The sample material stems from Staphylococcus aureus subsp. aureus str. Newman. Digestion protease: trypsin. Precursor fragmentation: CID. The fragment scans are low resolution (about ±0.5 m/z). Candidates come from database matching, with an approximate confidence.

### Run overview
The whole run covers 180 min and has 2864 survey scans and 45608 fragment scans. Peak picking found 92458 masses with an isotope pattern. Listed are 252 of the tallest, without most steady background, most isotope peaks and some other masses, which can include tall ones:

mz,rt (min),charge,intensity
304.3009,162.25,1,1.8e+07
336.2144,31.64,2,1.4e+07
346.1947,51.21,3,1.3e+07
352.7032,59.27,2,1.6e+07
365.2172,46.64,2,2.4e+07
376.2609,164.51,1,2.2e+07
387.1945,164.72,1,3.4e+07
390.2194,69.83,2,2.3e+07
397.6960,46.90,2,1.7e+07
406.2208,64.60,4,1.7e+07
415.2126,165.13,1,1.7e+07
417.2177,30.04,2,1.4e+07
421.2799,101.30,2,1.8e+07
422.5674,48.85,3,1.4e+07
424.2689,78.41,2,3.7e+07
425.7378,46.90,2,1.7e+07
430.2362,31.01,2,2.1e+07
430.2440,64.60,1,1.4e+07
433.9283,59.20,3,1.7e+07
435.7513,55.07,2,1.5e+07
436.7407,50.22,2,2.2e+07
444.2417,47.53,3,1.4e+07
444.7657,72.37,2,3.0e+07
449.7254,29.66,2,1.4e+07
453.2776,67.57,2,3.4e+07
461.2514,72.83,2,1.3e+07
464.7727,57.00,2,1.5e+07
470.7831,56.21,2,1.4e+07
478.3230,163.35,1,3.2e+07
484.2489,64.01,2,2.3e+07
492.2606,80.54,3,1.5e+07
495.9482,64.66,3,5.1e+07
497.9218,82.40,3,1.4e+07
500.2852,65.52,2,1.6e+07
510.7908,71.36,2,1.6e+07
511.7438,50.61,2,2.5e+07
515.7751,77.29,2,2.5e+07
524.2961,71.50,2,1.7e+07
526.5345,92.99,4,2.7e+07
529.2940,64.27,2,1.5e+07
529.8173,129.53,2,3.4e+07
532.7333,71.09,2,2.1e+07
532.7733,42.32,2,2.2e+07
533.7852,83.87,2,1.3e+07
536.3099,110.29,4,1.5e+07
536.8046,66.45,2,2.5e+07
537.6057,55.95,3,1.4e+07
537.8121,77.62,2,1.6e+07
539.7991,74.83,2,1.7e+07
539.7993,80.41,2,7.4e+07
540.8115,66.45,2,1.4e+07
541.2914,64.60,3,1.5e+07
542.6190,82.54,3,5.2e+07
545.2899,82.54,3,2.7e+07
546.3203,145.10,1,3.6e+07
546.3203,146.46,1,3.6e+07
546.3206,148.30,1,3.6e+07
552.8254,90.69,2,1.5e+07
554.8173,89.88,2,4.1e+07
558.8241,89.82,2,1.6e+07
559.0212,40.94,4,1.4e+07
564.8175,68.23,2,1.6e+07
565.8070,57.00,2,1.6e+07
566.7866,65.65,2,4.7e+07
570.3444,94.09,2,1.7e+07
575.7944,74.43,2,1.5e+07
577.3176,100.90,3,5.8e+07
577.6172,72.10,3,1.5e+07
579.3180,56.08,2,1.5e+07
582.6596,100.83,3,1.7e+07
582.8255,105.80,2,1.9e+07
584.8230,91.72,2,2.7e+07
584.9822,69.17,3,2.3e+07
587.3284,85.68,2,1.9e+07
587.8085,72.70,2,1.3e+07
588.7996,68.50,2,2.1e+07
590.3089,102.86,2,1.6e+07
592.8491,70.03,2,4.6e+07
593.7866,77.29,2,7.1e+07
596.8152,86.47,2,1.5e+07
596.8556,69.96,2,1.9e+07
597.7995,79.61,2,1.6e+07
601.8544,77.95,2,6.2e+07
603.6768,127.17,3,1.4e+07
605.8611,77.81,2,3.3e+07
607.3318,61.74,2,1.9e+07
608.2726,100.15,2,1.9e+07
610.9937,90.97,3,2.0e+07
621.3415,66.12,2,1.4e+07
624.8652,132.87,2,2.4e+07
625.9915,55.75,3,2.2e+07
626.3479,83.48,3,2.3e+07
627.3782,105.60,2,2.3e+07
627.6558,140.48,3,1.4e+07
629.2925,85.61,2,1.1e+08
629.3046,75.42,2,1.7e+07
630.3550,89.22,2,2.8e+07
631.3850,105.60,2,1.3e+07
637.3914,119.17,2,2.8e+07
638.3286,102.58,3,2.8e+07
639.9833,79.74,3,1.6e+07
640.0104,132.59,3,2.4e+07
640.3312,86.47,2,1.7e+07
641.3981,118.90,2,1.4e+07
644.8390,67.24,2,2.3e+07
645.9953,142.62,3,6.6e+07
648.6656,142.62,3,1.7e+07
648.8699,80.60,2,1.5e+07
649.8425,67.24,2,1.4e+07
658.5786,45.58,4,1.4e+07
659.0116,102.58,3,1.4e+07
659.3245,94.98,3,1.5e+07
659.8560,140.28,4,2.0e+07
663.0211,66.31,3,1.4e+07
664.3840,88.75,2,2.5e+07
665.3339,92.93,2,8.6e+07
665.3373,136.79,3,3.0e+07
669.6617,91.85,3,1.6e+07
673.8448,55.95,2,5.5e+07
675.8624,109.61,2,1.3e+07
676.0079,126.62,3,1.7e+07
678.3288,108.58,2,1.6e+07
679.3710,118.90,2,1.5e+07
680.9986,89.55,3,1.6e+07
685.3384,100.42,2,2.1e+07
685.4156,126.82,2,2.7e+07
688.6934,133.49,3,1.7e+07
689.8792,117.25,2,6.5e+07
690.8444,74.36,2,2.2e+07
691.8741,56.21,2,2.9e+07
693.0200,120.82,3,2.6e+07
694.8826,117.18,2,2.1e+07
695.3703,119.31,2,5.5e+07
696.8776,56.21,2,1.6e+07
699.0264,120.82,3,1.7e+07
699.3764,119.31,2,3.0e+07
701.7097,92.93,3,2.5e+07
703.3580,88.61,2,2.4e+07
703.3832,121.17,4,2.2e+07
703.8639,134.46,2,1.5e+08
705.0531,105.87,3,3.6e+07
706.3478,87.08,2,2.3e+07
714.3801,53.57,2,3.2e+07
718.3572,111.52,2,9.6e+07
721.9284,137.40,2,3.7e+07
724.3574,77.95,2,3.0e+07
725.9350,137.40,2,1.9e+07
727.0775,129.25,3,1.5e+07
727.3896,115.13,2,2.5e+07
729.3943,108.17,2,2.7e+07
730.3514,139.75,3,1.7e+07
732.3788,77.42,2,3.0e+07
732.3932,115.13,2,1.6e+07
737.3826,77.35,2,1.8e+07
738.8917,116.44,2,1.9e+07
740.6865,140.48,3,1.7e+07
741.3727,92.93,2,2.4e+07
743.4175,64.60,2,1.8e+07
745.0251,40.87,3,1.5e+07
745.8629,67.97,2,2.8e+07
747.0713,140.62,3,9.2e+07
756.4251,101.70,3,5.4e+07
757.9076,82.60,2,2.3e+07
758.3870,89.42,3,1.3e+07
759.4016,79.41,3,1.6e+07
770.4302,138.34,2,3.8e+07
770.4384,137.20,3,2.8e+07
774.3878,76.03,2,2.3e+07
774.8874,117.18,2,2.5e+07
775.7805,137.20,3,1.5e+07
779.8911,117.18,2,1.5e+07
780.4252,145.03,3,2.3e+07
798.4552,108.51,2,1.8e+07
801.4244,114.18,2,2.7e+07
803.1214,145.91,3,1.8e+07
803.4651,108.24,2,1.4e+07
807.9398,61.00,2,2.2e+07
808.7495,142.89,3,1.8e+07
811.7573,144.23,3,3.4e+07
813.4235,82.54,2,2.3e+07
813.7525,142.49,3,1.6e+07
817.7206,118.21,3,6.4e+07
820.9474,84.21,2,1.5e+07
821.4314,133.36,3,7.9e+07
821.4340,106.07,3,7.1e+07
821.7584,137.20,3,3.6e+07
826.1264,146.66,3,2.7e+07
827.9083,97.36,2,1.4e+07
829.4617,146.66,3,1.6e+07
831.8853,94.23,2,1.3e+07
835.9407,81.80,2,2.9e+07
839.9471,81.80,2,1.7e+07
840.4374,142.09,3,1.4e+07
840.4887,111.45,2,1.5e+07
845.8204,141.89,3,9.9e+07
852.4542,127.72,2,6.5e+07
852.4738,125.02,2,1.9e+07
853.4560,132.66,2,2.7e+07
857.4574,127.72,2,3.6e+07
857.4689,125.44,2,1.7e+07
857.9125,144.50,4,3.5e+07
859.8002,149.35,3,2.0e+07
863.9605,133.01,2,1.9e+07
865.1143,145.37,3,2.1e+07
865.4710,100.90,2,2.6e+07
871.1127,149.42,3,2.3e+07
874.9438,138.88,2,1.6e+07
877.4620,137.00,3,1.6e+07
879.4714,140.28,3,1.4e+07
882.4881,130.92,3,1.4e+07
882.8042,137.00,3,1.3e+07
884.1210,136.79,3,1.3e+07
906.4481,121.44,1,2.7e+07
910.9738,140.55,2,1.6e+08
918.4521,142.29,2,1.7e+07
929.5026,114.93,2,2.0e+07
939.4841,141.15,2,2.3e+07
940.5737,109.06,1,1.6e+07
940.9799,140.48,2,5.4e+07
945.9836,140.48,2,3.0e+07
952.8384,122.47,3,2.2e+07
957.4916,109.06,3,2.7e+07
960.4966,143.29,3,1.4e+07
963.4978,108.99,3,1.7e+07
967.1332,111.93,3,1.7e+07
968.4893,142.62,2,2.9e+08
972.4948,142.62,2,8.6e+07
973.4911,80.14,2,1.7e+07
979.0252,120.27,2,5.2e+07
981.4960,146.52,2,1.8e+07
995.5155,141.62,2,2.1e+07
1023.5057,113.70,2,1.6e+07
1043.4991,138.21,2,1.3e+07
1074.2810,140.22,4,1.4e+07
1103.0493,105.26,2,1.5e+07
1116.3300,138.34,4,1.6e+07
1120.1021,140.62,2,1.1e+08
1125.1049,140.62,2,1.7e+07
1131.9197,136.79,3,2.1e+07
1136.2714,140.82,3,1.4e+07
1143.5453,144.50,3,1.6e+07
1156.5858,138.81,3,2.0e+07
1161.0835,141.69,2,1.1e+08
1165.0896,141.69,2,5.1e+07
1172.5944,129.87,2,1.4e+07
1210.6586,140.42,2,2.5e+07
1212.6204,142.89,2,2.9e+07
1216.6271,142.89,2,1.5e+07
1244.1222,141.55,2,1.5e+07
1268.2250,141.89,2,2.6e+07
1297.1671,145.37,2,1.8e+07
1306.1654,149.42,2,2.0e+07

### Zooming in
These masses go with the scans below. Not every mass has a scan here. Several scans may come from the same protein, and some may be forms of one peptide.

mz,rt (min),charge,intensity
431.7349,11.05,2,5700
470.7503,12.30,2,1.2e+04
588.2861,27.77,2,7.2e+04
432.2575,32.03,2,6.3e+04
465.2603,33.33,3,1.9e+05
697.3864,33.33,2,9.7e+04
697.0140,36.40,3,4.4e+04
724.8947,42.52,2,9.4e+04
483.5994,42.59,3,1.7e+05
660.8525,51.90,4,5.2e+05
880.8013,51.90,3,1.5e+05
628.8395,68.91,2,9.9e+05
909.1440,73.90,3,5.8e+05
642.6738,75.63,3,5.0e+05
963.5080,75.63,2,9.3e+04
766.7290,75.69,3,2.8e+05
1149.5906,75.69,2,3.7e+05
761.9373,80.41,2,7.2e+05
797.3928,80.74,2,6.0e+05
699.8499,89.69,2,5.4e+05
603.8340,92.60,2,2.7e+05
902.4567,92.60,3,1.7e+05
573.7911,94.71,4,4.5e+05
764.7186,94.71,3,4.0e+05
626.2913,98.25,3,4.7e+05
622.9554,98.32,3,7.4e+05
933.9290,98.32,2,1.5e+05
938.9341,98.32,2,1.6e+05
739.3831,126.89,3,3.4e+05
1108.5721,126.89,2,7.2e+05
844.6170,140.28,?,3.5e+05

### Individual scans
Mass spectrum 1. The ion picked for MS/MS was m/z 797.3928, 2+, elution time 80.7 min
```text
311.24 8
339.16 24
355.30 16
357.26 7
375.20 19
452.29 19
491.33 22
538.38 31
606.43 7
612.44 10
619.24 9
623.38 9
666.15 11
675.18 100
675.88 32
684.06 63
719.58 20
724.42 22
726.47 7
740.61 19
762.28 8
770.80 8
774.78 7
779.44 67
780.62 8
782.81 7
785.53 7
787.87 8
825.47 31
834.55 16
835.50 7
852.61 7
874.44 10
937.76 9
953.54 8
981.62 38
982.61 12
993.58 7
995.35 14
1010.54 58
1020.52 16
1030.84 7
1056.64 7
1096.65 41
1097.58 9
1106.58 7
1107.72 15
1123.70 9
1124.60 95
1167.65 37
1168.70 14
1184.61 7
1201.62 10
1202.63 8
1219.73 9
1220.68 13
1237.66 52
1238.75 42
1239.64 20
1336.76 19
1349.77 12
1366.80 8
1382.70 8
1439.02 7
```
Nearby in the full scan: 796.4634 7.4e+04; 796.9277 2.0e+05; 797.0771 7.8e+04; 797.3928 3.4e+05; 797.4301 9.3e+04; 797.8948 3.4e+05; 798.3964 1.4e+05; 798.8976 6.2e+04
Annotation:
mz,ion
375.20,y3 +YGK(+8)
538.38,y4 +Y
724.42,y5 +W
825.47,y6 +T
953.54,y7 +Q
1010.54,y8 +G
1124.60,y9 +N
1237.66,y10 +I
1336.76,y11 +V
1056.64,b9
1219.73,b10 +Y
1382.70,b11 +Y
993.58,y8-NH3
1106.58,y9-H2O
1220.68,y10-NH3
339.16,b3-H2O
452.29,b4-H2O
623.38,b6-H2O
852.61,b8-H2O
1201.62,b10-H2O
1238.75,y10 13C
Suggested sequence: EQVINGQTWYYGK(+8)
P(correct): 0.99
From: Bifunctional autolysin (atl, P0C5Z8)

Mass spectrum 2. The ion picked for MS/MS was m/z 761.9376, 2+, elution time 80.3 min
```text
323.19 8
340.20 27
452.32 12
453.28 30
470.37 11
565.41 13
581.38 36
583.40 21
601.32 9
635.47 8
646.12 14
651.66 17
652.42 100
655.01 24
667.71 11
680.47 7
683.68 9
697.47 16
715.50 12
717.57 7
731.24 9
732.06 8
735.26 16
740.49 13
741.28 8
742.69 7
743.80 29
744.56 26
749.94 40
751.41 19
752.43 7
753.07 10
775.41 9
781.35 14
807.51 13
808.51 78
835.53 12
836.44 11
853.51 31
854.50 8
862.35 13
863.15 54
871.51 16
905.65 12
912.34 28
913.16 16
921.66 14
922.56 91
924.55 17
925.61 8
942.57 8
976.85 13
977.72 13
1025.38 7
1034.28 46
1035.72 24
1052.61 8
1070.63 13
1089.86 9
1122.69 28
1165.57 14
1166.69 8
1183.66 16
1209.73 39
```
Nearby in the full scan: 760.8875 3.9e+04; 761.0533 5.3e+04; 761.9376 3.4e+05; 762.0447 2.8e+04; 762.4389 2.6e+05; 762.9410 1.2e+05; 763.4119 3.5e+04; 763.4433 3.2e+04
Annotation:
mz,ion
340.20,y3 +NAK(+8)
453.28,y4 +I
581.38,y5 +Q
652.42,y6 +A
751.41,y7 +V
808.51,y8 +G
922.56,y9 +N
1035.72,y10 +L
1122.69,y11 +S
1209.73,y12 +S
655.01,y13^2 +V
601.32,b6
715.50,b7 +N
871.51,b9 +GV
942.57,b10 +A
1070.63,b11 +Q
1183.66,b12 +I
323.19,y3-NH3
470.37,b5-H2O
583.40,b6-H2O
697.47,b7-H2O
853.51,b9-H2O
924.55,b10-H2O
1052.61,b11-H2O
753.07,parent-H2O^2
752.43,y7 13C
925.61,b10-H2O 13C
Suggested sequence: LTVSSLNGVAQINAK(+8)
P(correct): 0.99
From: Bifunctional autolysin (atl, P0C5Z8)

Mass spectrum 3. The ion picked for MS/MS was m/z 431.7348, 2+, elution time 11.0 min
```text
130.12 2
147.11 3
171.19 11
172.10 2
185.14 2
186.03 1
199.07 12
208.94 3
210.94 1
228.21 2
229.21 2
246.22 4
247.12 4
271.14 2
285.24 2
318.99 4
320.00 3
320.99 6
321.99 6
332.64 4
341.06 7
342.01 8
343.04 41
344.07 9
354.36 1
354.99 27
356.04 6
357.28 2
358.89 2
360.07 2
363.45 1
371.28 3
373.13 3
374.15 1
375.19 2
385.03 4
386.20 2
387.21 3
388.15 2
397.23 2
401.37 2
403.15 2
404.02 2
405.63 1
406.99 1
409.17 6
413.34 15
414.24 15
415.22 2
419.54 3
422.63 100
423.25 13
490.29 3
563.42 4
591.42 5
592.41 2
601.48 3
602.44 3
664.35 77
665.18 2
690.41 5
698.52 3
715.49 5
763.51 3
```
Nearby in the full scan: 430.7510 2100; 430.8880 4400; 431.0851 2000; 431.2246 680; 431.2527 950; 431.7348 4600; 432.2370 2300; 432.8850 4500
Annotation:
mz,ion
147.11,y1 +K
563.42,y5
664.35,y6 +T
763.51,y7 +V
199.07,b2 +VV
414.24,b4 +TN
171.19,a2
422.63,parent-H2O^2
415.22,b4 13C
665.18,y6 13C
Suggested sequence: VVTNSNTK
P(correct): 0.90
From: Bifunctional autolysin (atl, P0C5Z8)

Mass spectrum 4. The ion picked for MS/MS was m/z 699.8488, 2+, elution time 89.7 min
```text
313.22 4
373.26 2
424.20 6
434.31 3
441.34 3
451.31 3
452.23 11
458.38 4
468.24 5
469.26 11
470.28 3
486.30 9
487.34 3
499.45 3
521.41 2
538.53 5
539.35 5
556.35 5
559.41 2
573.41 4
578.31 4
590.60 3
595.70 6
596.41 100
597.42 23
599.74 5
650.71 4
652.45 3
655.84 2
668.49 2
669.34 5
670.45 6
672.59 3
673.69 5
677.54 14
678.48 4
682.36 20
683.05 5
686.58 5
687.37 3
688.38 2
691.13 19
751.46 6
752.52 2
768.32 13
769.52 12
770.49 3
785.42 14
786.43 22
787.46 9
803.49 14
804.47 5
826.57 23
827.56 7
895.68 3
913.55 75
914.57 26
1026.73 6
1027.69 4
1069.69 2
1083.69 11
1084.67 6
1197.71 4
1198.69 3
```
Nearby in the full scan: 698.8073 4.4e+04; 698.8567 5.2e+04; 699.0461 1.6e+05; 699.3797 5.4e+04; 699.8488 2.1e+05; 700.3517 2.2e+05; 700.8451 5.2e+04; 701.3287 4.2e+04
Annotation:
mz,ion
313.22,y3 +GTK(+8)
499.45,y4 +W
596.41,y5 +P
826.57,y7 +MV
913.55,y8 +S
1026.73,y9 +L
1083.69,y10 +G
1197.71,y11 +N
373.26,b4
486.30,b5 +L
573.41,b6 +S
803.49,b8 +MV
677.54,y6-H2O
468.24,b5-H2O
469.26,b5-NH3
556.35,b6-NH3
785.42,b8-H2O
786.43,b8-NH3
458.38,a5
691.13,parent-H2O^2
470.28,b5-NH3 13C
487.34,b5 13C
597.42,y5 13C
787.46,b8-NH3 13C
804.47,b8 13C
827.56,y7 13C
914.57,y8 13C
1027.69,y9 13C
1084.67,y10 13C
1198.69,y11 13C
Suggested sequence: SNNGLSMVPWGTK(+8)
P(correct): 0.99
From: Bifunctional autolysin (atl, P0C5Z8)

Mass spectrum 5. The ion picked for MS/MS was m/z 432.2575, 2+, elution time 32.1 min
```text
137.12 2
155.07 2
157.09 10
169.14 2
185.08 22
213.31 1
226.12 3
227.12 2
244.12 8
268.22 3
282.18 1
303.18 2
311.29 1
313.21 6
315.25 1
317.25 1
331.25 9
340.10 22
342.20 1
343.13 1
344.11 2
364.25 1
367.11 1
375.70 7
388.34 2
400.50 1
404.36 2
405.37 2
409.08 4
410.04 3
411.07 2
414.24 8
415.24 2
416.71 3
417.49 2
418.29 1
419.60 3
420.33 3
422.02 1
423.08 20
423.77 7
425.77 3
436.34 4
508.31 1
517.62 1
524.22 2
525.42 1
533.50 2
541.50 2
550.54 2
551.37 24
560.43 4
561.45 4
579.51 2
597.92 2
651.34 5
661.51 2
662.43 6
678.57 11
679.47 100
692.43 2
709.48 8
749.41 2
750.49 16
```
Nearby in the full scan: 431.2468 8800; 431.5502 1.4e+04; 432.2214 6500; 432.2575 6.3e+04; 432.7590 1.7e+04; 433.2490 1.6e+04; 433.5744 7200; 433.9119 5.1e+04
Annotation:
mz,ion
155.07,y1 +K(+8)
268.22,y2 +L
436.34,y4 +PA
551.37,y5 +D
679.47,y6 +Q
340.10,y6^2
750.49,y7 +A
185.08,b2 +LA
313.21,b3 +Q
709.48,b7
662.43,y6-NH3
331.25,y6-H2O^2
157.09,a2
423.08,parent-H2O^2
Suggested sequence: LAQDPALK(+8)
P(correct): 0.99
From: Bifunctional autolysin (atl, P0C5Z8)

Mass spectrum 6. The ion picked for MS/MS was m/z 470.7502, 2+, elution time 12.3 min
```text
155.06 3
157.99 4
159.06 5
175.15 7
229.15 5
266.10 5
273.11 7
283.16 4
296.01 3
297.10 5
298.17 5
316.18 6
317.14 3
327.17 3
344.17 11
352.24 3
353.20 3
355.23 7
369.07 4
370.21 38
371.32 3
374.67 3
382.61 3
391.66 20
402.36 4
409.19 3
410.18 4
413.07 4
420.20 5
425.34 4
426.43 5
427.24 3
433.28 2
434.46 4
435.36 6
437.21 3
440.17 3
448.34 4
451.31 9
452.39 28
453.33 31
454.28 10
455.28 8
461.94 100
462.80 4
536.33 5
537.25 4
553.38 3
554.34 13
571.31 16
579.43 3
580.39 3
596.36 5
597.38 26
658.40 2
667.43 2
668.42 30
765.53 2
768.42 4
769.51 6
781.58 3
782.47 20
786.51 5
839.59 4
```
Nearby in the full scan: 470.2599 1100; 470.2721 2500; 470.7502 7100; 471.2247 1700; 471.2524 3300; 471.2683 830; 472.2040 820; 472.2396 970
Annotation:
mz,ion
155.06,y1 +K(+8)
283.16,y2 +Q
370.21,y3 +S
597.38,y5 +QV
668.42,y6 +A
782.47,y7 +N
391.66,y7^2
159.06,b2 +TG
273.11,b3 +N
344.17,b4 +A
571.31,b6 +QV
658.40,b7 +S
786.51,b8 +Q
352.24,y3-H2O
451.31,y4-H2O
579.43,y5-H2O
580.39,y5-NH3
327.17,b4-NH3
553.38,b6-H2O
554.34,b6-NH3
768.42,b8-H2O
316.18,a4
461.94,parent-H2O^2
371.32,y3 13C
Suggested sequence: TGNAQVSQK(+8)
P(correct): 0.99
From: Bifunctional autolysin (atl, P0C5Z8)

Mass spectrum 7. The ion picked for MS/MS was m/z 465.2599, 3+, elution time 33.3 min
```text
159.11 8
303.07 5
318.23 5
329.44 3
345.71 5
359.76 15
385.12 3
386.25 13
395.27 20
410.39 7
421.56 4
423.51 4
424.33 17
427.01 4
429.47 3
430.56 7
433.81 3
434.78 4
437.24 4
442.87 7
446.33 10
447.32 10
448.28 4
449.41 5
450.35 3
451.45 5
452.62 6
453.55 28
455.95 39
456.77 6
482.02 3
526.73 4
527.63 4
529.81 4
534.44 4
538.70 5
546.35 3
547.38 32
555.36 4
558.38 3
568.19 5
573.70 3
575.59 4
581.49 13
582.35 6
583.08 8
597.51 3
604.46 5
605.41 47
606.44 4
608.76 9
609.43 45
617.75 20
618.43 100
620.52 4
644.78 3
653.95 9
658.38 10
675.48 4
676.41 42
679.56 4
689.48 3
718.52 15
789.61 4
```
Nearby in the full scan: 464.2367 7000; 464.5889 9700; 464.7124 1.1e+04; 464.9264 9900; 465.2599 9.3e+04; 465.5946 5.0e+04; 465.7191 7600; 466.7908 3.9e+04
Annotation:
mz,ion
318.23,y2 +YK(+8)
446.33,y3 +Q
547.38,y4 +T
676.41,y5 +E
395.27,y6^2 +L
583.08,y10^2
618.43,y11^2 +A
653.95,y12^2 +A
159.11,b2 +SA
534.44,b6
605.41,b7 +A
718.52,b8 +L
359.76,b8^2
424.33,b9^2 +E
620.52,b12^2 +TQY
658.38,y5-H2O
386.25,y6-H2O^2
609.43,y11-H2O^2
606.44,b7 13C
Suggested sequence: SAAK(+8)PAALETQYK(+8)
P(correct): 0.99
From: Bifunctional autolysin (atl, P0C5Z8)

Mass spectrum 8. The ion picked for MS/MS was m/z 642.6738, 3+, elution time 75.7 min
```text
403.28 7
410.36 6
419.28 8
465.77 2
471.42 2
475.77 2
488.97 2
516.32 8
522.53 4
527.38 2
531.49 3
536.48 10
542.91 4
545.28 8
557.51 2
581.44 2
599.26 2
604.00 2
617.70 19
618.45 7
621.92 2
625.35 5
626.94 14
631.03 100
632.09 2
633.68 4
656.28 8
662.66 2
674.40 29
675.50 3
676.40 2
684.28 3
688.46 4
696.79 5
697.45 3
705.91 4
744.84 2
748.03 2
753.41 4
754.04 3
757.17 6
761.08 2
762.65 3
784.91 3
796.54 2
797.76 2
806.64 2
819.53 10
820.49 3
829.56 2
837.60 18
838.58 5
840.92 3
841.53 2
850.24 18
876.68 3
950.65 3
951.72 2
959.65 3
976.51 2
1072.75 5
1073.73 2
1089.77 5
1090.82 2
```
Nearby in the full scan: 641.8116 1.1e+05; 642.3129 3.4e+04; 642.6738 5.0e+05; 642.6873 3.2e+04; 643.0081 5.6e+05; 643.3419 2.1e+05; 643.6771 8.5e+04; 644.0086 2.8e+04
Annotation:
mz,ion
403.28,y3 +NNR
516.32,y4 +I
674.40,y6 +GT
837.60,y7 +Y
950.65,y8 +L
557.51,y9^2 +Y
757.17,y13^2
806.64,y14^2 +V
850.24,y15^2 +S
1089.77,b10
626.94,b11^2 +Y
762.65,b14^2 +GTI
876.68,b16^2 +NN
536.48,b10-H2O^2
617.70,y5 or b11-H2O^2
819.53,b15^2 or y7-H2O
675.50,y6 13C
838.58,y7 13C
951.72,y8 13C
1090.82,b10 13C
Suggested sequence: QVSVGKDVYLYGTINNR
P(correct): 0.99
From: Bifunctional autolysin (atl, P0C5Z8)

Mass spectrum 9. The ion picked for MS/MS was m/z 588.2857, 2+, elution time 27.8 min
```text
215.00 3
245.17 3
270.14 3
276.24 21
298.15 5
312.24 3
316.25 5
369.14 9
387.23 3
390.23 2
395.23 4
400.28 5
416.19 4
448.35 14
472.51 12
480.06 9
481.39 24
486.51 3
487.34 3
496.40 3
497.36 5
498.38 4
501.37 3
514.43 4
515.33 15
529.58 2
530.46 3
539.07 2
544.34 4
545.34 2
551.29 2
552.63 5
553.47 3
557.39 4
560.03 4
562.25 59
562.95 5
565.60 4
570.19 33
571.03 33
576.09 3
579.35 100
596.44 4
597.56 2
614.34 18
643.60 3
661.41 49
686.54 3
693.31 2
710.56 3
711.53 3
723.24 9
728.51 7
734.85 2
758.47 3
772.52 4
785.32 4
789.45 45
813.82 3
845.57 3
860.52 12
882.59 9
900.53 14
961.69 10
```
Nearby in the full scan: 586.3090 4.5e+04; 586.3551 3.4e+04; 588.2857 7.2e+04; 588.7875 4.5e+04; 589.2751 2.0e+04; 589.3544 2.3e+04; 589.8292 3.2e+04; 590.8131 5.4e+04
Annotation:
mz,ion
276.24,y2 +TR
448.35,y4 +GD
562.25,y5 +N
661.41,y6 +V
789.45,y7 +Q
395.23,y7^2
860.52,y8 +A
961.69,y9 +T
481.39,y9^2
316.25,b3 +VDT
387.23,b4 +A
515.33,b5 +Q
614.34,b6 +V
728.51,b7 +N
900.53,b9 +GD
544.34,y5-H2O
772.52,y7-NH3
472.51,y9-H2O^2
298.15,b3-H2O
369.14,b4-H2O
497.36,b5-H2O
596.44,b6-H2O
882.59,b9-H2O
487.34,a5
579.35,parent-H2O^2
597.56,b6-H2O 13C
Suggested sequence: VDTAQVNGDTR
P(correct): 0.99
From: Bifunctional autolysin (atl, P0C5Z8)

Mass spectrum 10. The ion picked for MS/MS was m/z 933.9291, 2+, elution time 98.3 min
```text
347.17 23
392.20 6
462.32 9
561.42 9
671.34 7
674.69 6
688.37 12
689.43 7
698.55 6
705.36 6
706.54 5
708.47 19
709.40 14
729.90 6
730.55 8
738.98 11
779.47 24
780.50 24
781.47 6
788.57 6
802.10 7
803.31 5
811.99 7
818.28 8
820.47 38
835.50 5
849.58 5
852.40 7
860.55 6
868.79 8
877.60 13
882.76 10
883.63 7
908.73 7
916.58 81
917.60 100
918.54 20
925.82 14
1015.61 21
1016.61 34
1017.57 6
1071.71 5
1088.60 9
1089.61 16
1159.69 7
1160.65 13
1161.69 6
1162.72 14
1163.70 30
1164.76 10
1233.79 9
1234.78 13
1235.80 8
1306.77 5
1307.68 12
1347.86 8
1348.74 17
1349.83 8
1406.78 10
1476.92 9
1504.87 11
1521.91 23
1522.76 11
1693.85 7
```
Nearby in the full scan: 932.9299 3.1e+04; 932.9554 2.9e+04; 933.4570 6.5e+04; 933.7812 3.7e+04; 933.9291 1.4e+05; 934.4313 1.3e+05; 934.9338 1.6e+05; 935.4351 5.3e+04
Annotation:
mz,ion
347.17,y3 +GDR
462.32,y4 +D
561.42,y5 +V
708.47,y6 +F
779.47,y7 +A
916.58,y8 +H
1015.61,y9 +V
1162.72,y10 +F
1233.79,y11 +A
1347.86,y12 +N
674.69,y12^2
392.20,b3 +NNY
705.36,b6 +QNA
852.40,b7 +F
1088.60,b9 +VH
1159.69,b10 +A
1306.77,b11 +F
688.37,b6-NH3
835.50,b7-NH3
1071.71,b9-NH3
925.82,parent-NH3^2
689.43,b6-NH3 13C
Suggested sequence: NNYQNAFVHAFVDGDR
P(correct): 0.99
From: Bifunctional autolysin (atl, P0C5Z8)

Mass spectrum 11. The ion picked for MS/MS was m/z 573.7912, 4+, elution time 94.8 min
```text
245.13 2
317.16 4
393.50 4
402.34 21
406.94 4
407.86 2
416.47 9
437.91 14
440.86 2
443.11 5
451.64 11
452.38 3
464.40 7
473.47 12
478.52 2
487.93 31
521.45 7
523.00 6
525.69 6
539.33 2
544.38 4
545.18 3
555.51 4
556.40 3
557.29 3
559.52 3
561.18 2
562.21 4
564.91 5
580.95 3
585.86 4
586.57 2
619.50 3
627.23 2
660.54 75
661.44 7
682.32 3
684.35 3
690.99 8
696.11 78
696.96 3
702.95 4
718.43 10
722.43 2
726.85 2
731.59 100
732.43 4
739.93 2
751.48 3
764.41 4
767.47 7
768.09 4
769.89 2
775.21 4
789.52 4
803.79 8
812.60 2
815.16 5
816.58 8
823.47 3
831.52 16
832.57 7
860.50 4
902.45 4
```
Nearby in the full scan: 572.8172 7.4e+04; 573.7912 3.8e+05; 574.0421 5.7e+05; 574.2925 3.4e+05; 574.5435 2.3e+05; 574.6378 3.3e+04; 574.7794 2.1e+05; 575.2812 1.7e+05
Annotation:
mz,ion
317.16,y3 +GIK
812.60,y7
660.54,y11^2
696.11,y12^2 +A
731.59,y13^2 +A
816.58,y15^2 +GI
718.43,b6
831.52,b7 +I
416.47,b7^2
902.45,b8 +A
451.64,b8^2
789.52,b14^2
832.57,b7 13C
Suggested sequence: YHNVFGIAAYDNDPLREGIK
P(correct): 0.98
From: Bifunctional autolysin (atl, P0C5Z8)

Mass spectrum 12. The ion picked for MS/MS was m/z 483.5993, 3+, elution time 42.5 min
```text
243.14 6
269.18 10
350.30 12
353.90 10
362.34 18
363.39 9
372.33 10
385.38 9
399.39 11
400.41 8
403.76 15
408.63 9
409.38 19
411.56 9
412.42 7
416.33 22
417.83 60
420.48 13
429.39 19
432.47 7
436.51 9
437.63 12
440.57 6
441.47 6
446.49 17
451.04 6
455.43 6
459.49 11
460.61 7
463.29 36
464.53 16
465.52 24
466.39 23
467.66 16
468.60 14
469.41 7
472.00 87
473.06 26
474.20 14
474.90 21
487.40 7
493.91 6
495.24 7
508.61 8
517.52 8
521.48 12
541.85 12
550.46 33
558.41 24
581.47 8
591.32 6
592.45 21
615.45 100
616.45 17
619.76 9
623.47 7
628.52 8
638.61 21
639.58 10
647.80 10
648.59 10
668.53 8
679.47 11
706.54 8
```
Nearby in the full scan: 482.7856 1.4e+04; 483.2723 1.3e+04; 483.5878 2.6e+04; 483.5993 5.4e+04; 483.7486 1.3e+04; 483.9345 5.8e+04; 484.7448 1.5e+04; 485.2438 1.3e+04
Annotation:
mz,ion
269.18,y2 +NK(+8)
416.33,y3 +F
487.40,y4 +A
558.41,y5 +A
615.45,y6 +G
372.33,y7^2 +Q
429.39,y8^2 +N
493.91,y9^2 +E
550.46,y10^2 +L
628.52,y12^2 +GV
350.30,b4
463.29,b5 +L
592.45,b6 +E
706.54,b7 +N
353.90,b7^2
417.83,b8^2 +Q
446.49,b9^2 +G
517.52,b11^2 +AA
616.45,y6 13C
Suggested sequence: GK(+8)GVLENQGAAFNK(+8)
P(correct): 0.99
From: Bifunctional autolysin (atl, P0C5Z8)

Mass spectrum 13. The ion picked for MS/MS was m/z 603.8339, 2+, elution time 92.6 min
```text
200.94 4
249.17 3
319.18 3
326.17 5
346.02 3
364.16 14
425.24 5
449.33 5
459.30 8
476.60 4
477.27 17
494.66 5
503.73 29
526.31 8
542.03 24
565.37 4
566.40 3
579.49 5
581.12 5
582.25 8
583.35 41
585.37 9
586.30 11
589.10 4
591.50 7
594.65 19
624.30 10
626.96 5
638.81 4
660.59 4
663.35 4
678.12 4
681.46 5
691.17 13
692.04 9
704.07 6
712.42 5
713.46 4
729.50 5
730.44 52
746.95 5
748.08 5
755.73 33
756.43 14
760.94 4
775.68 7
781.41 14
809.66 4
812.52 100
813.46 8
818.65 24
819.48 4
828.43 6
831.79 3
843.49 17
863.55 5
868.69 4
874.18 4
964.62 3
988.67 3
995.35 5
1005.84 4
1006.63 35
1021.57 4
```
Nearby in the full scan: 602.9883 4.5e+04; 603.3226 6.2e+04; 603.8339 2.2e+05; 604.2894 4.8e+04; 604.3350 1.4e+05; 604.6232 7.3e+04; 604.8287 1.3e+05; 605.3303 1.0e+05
Annotation:
mz,ion
326.17,y3 +NGK(+8)
425.24,y4 +V
526.31,y5 +T
583.35,y6 +G
730.44,y7 +F
843.49,y8 +L
1006.63,y9 +Y
503.73,y9^2
364.16,b3 +SIY
477.27,b4 +L
624.30,b5 +F
681.46,b6 +G
565.37,y6-H2O
712.42,y7-H2O
459.30,b4-H2O
663.35,b6-H2O
863.55,b8-H2O
449.33,a4
594.65,parent-H2O^2
Suggested sequence: SIYLFGTVNGK(+8)
P(correct): 0.99
From: Bifunctional autolysin (atl, P0C5Z8)

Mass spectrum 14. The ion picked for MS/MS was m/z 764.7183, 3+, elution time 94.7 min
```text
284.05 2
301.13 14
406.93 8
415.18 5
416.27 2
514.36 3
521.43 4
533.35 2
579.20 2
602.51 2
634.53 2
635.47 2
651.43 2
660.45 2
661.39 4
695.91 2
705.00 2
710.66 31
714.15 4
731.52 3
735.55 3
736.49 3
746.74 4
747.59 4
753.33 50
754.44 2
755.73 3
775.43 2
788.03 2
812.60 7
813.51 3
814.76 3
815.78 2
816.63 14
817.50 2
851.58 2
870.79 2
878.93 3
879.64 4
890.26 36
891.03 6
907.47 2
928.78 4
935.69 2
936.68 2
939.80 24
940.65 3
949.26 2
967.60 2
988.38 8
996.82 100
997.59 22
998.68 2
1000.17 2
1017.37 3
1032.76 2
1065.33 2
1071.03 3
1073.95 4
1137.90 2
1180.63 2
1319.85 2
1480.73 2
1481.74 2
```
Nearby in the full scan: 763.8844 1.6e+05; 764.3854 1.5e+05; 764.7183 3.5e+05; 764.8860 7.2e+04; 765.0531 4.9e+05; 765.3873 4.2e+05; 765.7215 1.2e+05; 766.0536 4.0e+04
The same neutral mass as scan 11, at another charge and at about the same time. The peaks in common include scan 11's y7, y11^2, y13^2 and y15^2.
Annotation:
mz,ion
812.60,y7
406.93,y7^2
521.43,y9^2 +ND
660.45,y11^2 +YD
731.52,y13^2 +AA
788.03,y14^2 +I
816.63,y15^2 +G
890.26,y16^2 +F
939.80,y17^2 +V
996.82,y18^2 +N
710.66,y19^3 +H
301.13,b2 +YH
415.18,b3 +N
514.36,b4 +V
661.39,b5 +F
1480.73,b13
651.43,y11-H2O^2
1481.74,b13 13C
Suggested sequence: YHNVFGIAAYDNDPLREGIK
P(correct): 0.99
From: Bifunctional autolysin (atl, P0C5Z8)

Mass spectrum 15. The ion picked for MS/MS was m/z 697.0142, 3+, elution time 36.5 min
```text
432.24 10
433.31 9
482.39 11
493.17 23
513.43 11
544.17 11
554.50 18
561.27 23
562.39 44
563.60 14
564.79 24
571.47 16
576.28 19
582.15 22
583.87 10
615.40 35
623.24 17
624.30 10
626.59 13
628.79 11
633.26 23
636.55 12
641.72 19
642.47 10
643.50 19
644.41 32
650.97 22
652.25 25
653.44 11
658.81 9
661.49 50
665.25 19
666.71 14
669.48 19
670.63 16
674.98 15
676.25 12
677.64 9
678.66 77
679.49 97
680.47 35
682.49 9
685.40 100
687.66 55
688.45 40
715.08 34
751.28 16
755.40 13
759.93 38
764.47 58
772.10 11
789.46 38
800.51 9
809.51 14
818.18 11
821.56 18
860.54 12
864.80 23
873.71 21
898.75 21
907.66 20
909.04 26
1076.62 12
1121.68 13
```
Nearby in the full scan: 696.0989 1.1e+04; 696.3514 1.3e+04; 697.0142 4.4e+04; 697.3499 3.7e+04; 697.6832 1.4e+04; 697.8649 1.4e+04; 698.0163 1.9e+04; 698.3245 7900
Relative to scan 9, the neutral mass is about 913.46 Da heavier. The peaks in common include scan 9's y5, y6, y7 and y8.
Annotation:
mz,ion
562.39,y5
661.49,y6 +V
789.46,y7 +Q
860.54,y8 +A
1076.62,y10 +DT
759.93,y14^2
809.51,y15^2 +V
873.71,y16^2 +Q
909.04,y17^2 +A
571.47,b6
564.79,b11^2
615.40,b12^2 +T
650.97,b13^2 +A
715.08,b14^2 +Q
764.47,b15^2 +V
821.56,b16^2 +N
907.66,b18^2 +GD
Suggested sequence: TGNAQVSQKVDTAQVNGDTR
P(correct): 0.99
From: Bifunctional autolysin (atl, P0C5Z8)

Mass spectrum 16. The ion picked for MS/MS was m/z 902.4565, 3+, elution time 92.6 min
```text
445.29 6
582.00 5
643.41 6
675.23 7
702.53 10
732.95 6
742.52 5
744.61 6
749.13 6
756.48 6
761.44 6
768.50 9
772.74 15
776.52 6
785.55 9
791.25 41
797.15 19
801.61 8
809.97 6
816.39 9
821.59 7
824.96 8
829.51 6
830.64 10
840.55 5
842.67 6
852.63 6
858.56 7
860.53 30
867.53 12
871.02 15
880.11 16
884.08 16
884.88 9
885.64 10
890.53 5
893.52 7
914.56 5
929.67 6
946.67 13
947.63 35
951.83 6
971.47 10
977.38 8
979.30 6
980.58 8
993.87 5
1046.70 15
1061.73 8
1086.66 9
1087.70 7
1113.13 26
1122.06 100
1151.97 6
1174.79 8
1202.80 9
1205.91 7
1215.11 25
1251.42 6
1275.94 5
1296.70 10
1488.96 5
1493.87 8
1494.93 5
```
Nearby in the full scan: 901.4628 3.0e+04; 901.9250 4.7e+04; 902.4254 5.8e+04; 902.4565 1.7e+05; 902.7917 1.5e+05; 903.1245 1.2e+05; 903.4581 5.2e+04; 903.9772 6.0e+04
Annotation:
mz,ion
702.53,y6
860.53,y8 +GT
947.63,y9 +S
1046.70,y10 +V
1174.79,y12 +GA
980.58,y19^2
1122.06,y21^2 +PW
1215.11,y23^2 +SV
1296.70,y24^2 +Y
830.64,b15^2
880.11,b16^2 +V
1202.80,b23^2
929.67,y9-H2O
445.29,b4-H2O
871.02,b16-H2O^2
785.55,b7-H2O or y7-H2O
Suggested sequence: LYSVPWGTYK(+8)QEAGAVSGTGNQTFK(+8)
P(correct): 0.99
From: Bifunctional autolysin (atl, P0C5Z8)

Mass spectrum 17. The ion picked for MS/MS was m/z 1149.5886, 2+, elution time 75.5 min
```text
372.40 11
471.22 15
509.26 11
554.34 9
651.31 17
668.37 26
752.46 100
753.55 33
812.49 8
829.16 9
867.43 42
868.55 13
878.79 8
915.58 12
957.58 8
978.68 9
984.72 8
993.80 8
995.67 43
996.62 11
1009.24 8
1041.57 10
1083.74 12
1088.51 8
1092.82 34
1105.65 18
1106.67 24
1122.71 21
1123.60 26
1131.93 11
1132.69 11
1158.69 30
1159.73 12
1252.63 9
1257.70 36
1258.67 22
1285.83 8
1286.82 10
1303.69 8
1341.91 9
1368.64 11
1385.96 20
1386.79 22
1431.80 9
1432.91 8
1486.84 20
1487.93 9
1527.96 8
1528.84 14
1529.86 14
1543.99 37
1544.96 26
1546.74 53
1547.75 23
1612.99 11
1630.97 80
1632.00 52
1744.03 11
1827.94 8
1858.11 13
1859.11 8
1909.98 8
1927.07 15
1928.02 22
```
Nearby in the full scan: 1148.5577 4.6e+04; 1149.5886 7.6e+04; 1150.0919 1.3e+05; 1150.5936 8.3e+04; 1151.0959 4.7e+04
Annotation:
mz,ion
372.40,y3 +QPK
471.22,y4 +V
752.46,y7 +PAI
867.43,y8 +D
995.67,y9 +Q
1158.69,y10 +Y
1257.70,y11 +V
1385.96,y12 +Q
1486.84,y13 +T
1543.99,y14 +G
1630.97,y15 +S
1744.03,y16 +I
1858.11,y17 +N
993.80,y18^2 +Q
1092.82,y20^2 +PT
668.37,b6
812.49,b8 +SG
1041.57,b10 +TQ
1303.69,b12 +VY
1431.80,b13 +Q
1546.74,b14 +D
1827.94,b17 +PAI
1927.07,b18 +V
978.68,y9-NH3
984.72,y18-H2O^2
1083.74,y20-H2O^2
651.31,b6-NH3
1122.71,b11-H2O
1123.60,b11-NH3
1285.83,b12-H2O
1528.84,b14-H2O
1909.98,b18-NH3
753.55,y7 13C
868.55,y8 13C
996.62,y9 13C
1159.73,y10 13C
1258.67,y11 13C
1386.79,y12 13C
1432.91,b13 13C
1487.93,y13 13C
1529.86,b14-H2O 13C
1544.96,y14 13C
1547.75,b14 13C
1632.00,y15 13C
1859.11,y17 13C
Suggested sequence: NPTQNISGTQVYQDPAIVQPK
P(correct): 0.99
From: Bifunctional autolysin (atl, P0C5Z8)

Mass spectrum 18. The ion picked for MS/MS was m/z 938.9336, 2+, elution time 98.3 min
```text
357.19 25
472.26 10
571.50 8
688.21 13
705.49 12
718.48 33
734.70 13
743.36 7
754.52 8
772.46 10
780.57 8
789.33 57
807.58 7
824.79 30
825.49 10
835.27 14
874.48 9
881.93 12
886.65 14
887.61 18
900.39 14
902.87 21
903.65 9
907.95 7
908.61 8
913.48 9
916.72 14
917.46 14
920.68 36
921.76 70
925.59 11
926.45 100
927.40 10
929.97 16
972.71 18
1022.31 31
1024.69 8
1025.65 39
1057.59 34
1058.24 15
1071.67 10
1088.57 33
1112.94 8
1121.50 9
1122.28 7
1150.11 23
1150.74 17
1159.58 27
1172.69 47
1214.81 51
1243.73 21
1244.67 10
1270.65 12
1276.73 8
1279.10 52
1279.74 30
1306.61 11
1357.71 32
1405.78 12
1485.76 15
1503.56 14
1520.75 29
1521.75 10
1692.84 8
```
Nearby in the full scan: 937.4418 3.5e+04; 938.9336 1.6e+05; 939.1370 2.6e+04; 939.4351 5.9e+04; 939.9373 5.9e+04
Compared with scan 10, the neutral mass is about 10.01 Da heavier. Shared peaks include that scan's b6, b9, b10 and b11. Shifted by that mass: that scan's y3 to 357.19, y4 to 472.26, y6 to 718.48, y7 to 789.33, y8 to 926.45.
Annotation:
mz,ion
357.19,y3 +GDR(+10)
472.26,y4 +D
718.48,y6 +FV
789.33,y7 +A
926.45,y8 +H
1025.65,y9 +V
1172.69,y10 +F
1243.73,y11 +A
1357.71,y12 +N
1485.76,y13 +Q
743.36,y13^2
881.93,y15^2 +NY
705.49,b6
1088.57,b9 +FVH
1159.58,b10 +A
1306.61,b11 +F
1405.78,b12 +V
1520.75,b13 +D
1692.84,b15 +GD
772.46,y7-NH3
908.61,y8-H2O
688.21,b6-NH3
835.27,b7-NH3
571.50,y5 or b10-H2O^2
929.97,parent-H2O^2
927.40,y8 13C
1244.67,y11 13C
1521.75,b13 13C
Suggested sequence: NNYQNAFVHAFVDGDR(+10)
P(correct): 0.99
From: Bifunctional autolysin (atl, P0C5Z8)

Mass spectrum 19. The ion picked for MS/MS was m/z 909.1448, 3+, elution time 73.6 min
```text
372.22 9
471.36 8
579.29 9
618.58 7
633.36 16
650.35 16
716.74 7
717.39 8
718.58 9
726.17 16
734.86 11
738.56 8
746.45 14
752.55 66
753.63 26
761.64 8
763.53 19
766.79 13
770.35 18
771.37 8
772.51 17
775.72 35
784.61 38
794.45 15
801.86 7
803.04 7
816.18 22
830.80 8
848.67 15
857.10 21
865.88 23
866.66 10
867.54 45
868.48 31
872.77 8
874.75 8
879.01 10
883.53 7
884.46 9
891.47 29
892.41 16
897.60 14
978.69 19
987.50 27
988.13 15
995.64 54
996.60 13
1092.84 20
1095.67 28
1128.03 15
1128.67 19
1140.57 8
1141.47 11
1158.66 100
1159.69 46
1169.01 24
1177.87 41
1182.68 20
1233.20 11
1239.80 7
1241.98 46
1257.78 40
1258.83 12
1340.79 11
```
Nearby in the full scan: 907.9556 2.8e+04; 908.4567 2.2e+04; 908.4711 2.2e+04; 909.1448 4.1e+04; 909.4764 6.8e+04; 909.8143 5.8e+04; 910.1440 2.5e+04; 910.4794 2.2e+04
Compared with scan 17, the neutral mass is about 427.25 Da heavier. Shared peaks include that scan's y3, y4, y7, y8, y9, y10, y11 and y20^2. Shifted by that mass: that scan's b6 to 1095.67 (b10 here).
Annotation:
mz,ion
372.22,y3 +QPK
471.36,y4 +V
752.55,y7 +PAI
867.54,y8 +D
995.64,y9 +Q
1158.66,y10 +Y
1257.78,y11 +V
772.51,y14^2 +GTQ
816.18,y15^2 +S
872.77,y16^2 +I
1092.84,y20^2
1095.67,b10
1182.68,b11 +S
1340.79,b13 +GT
784.61,b15^2 +QV
865.88,b16^2 +Y
987.50,b18^2 +QD
1128.03,b21^2 +PAI
1177.87,b22^2 +V
1241.98,b23^2 +Q
726.17,b14-H2O^2
775.72,b15-H2O^2
857.10,b16-H2O^2
978.69,b18-H2O^2 or y9-NH3
753.63,y7 13C
996.60,y9 13C
1159.69,y10 13C
1258.83,y11 13C
Suggested sequence: AEVKNPTQNISGTQVYQDPAIVQPK
P(correct): 0.99
From: Bifunctional autolysin (atl, P0C5Z8)

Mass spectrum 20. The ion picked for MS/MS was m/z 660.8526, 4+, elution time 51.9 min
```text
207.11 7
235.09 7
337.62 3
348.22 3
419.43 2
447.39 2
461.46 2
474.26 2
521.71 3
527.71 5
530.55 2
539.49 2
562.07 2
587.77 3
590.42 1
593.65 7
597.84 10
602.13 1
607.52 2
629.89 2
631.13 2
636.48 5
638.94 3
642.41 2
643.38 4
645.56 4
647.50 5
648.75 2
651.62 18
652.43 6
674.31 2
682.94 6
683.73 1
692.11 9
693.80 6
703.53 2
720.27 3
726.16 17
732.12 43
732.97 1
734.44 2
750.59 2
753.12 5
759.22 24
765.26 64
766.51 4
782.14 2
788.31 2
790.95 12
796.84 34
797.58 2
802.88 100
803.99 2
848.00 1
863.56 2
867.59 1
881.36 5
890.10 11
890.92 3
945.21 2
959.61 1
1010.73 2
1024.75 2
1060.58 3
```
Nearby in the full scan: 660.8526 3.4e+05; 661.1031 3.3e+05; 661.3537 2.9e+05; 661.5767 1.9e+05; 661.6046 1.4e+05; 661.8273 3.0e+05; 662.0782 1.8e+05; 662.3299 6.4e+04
Annotation:
mz,ion
674.31,y6
643.38,y12^2
692.11,y13^2 +P
790.95,y15^2 +PT
732.12,y21^3
765.26,y22^3 +V
802.88,y23^3 +L
235.09,b2 +AY
348.22,b3 +L
1060.58,b10
726.16,y21-H2O^3
759.22,y22-H2O^3
796.84,y23-H2O^3
207.11,a2
890.10,y17^2 or b17^2
Suggested sequence: AYLVDTAKPTPTPTPKPSTPTTNNK
P(correct): 0.90
From: a variant or close relative of Bifunctional autolysin (atl, P0C5Z8)

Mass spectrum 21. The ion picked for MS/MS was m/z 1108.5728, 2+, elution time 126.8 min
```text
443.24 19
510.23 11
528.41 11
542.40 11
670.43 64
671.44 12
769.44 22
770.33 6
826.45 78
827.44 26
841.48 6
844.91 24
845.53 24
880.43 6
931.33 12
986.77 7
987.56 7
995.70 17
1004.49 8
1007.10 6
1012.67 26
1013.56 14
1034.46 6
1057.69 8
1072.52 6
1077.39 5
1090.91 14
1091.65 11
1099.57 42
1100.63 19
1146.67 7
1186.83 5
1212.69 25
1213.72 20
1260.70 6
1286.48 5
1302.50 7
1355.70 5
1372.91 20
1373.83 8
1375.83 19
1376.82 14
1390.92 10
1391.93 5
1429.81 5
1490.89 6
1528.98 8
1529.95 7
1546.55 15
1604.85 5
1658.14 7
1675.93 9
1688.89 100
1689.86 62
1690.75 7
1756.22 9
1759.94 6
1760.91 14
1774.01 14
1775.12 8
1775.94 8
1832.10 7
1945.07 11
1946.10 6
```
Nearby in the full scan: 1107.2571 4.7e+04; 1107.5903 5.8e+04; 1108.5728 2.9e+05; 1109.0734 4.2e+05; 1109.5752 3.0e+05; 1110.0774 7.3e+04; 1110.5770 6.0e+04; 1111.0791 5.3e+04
Annotation:
mz,ion
443.24,y4
542.40,y5 +V
670.43,y7 +GA
769.44,y8 +V
826.45,y9 +G
1012.67,y10 +W
1212.69,y12 +LS
1375.83,y13 +Y
1490.89,y14 +D
1688.89,y16 +PT
844.91,y16^2
1759.94,y17 +A
880.43,y17^2
931.33,y18^2 +T
995.70,y19^2 +E
528.41,b5
841.48,b8 +PTD
1004.49,b9 +Y
1774.01,b17
1945.07,b19 +GN
510.23,b5-H2O
1429.81,b13-H2O
671.44,y7 13C
770.33,y8 13C
827.44,y9 13C
1013.56,y10 13C
1213.72,y12 13C
1376.82,y13 13C
1689.86,y16 13C
1775.12,b17 13C
1946.10,b19 13C
Suggested sequence: IIETAPTDYLSWGVGAVGNPR
P(correct): 0.99
From: Bifunctional autolysin (atl, P0C5Z8)

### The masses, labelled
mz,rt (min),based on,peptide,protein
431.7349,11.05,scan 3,VVTNSNTK,atl
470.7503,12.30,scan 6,TGNAQVSQK(+8),atl
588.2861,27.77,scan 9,VDTAQVNGDTR,atl
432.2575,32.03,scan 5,LAQDPALK(+8),atl
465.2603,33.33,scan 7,SAAK(+8)PAALETQYK(+8),atl
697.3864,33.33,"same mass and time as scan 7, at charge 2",SAAK(+8)PAALETQYK(+8),atl
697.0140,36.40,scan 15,TGNAQVSQKVDTAQVNGDTR,atl
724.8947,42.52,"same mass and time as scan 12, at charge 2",GK(+8)GVLENQGAAFNK(+8),atl
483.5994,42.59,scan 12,GK(+8)GVLENQGAAFNK(+8),atl
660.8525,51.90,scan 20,AYLVDTAKPTPTPTPKPSTPTTNNK,a variant or close relative of atl
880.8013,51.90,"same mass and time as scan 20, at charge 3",AYLVDTAKPTPTPTPKPSTPTTNNK,a variant or close relative of atl
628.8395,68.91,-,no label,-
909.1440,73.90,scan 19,AEVKNPTQNISGTQVYQDPAIVQPK,atl
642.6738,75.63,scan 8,QVSVGKDVYLYGTINNR,atl
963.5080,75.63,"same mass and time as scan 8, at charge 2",QVSVGKDVYLYGTINNR,atl
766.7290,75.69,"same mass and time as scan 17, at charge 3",NPTQNISGTQVYQDPAIVQPK,atl
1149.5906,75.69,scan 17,NPTQNISGTQVYQDPAIVQPK,atl
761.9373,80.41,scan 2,LTVSSLNGVAQINAK(+8),atl
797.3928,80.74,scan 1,EQVINGQTWYYGK(+8),atl
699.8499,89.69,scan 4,SNNGLSMVPWGTK(+8),atl
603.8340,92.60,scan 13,SIYLFGTVNGK(+8),atl
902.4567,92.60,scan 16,LYSVPWGTYK(+8)QEAGAVSGTGNQTFK(+8),atl
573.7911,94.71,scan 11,YHNVFGIAAYDNDPLREGIK,atl
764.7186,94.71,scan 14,YHNVFGIAAYDNDPLREGIK,atl
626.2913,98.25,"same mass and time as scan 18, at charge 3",NNYQNAFVHAFVDGDR(+10),atl
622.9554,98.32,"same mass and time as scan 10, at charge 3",NNYQNAFVHAFVDGDR,atl
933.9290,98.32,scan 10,NNYQNAFVHAFVDGDR,atl
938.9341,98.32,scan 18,NNYQNAFVHAFVDGDR(+10),atl
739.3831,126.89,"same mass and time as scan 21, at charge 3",IIETAPTDYLSWGVGAVGNPR,atl
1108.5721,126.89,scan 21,IIETAPTDYLSWGVGAVGNPR,atl
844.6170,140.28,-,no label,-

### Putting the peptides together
- Scans 1, 2, 3, 4, 5, 6, 7, 8, 9, 10, 11, 12, 13, 14, 15, 16, 17, 18, 19, 20 and 21: 19 peptides of Bifunctional autolysin (atl, P0C5Z8) or of its close relatives.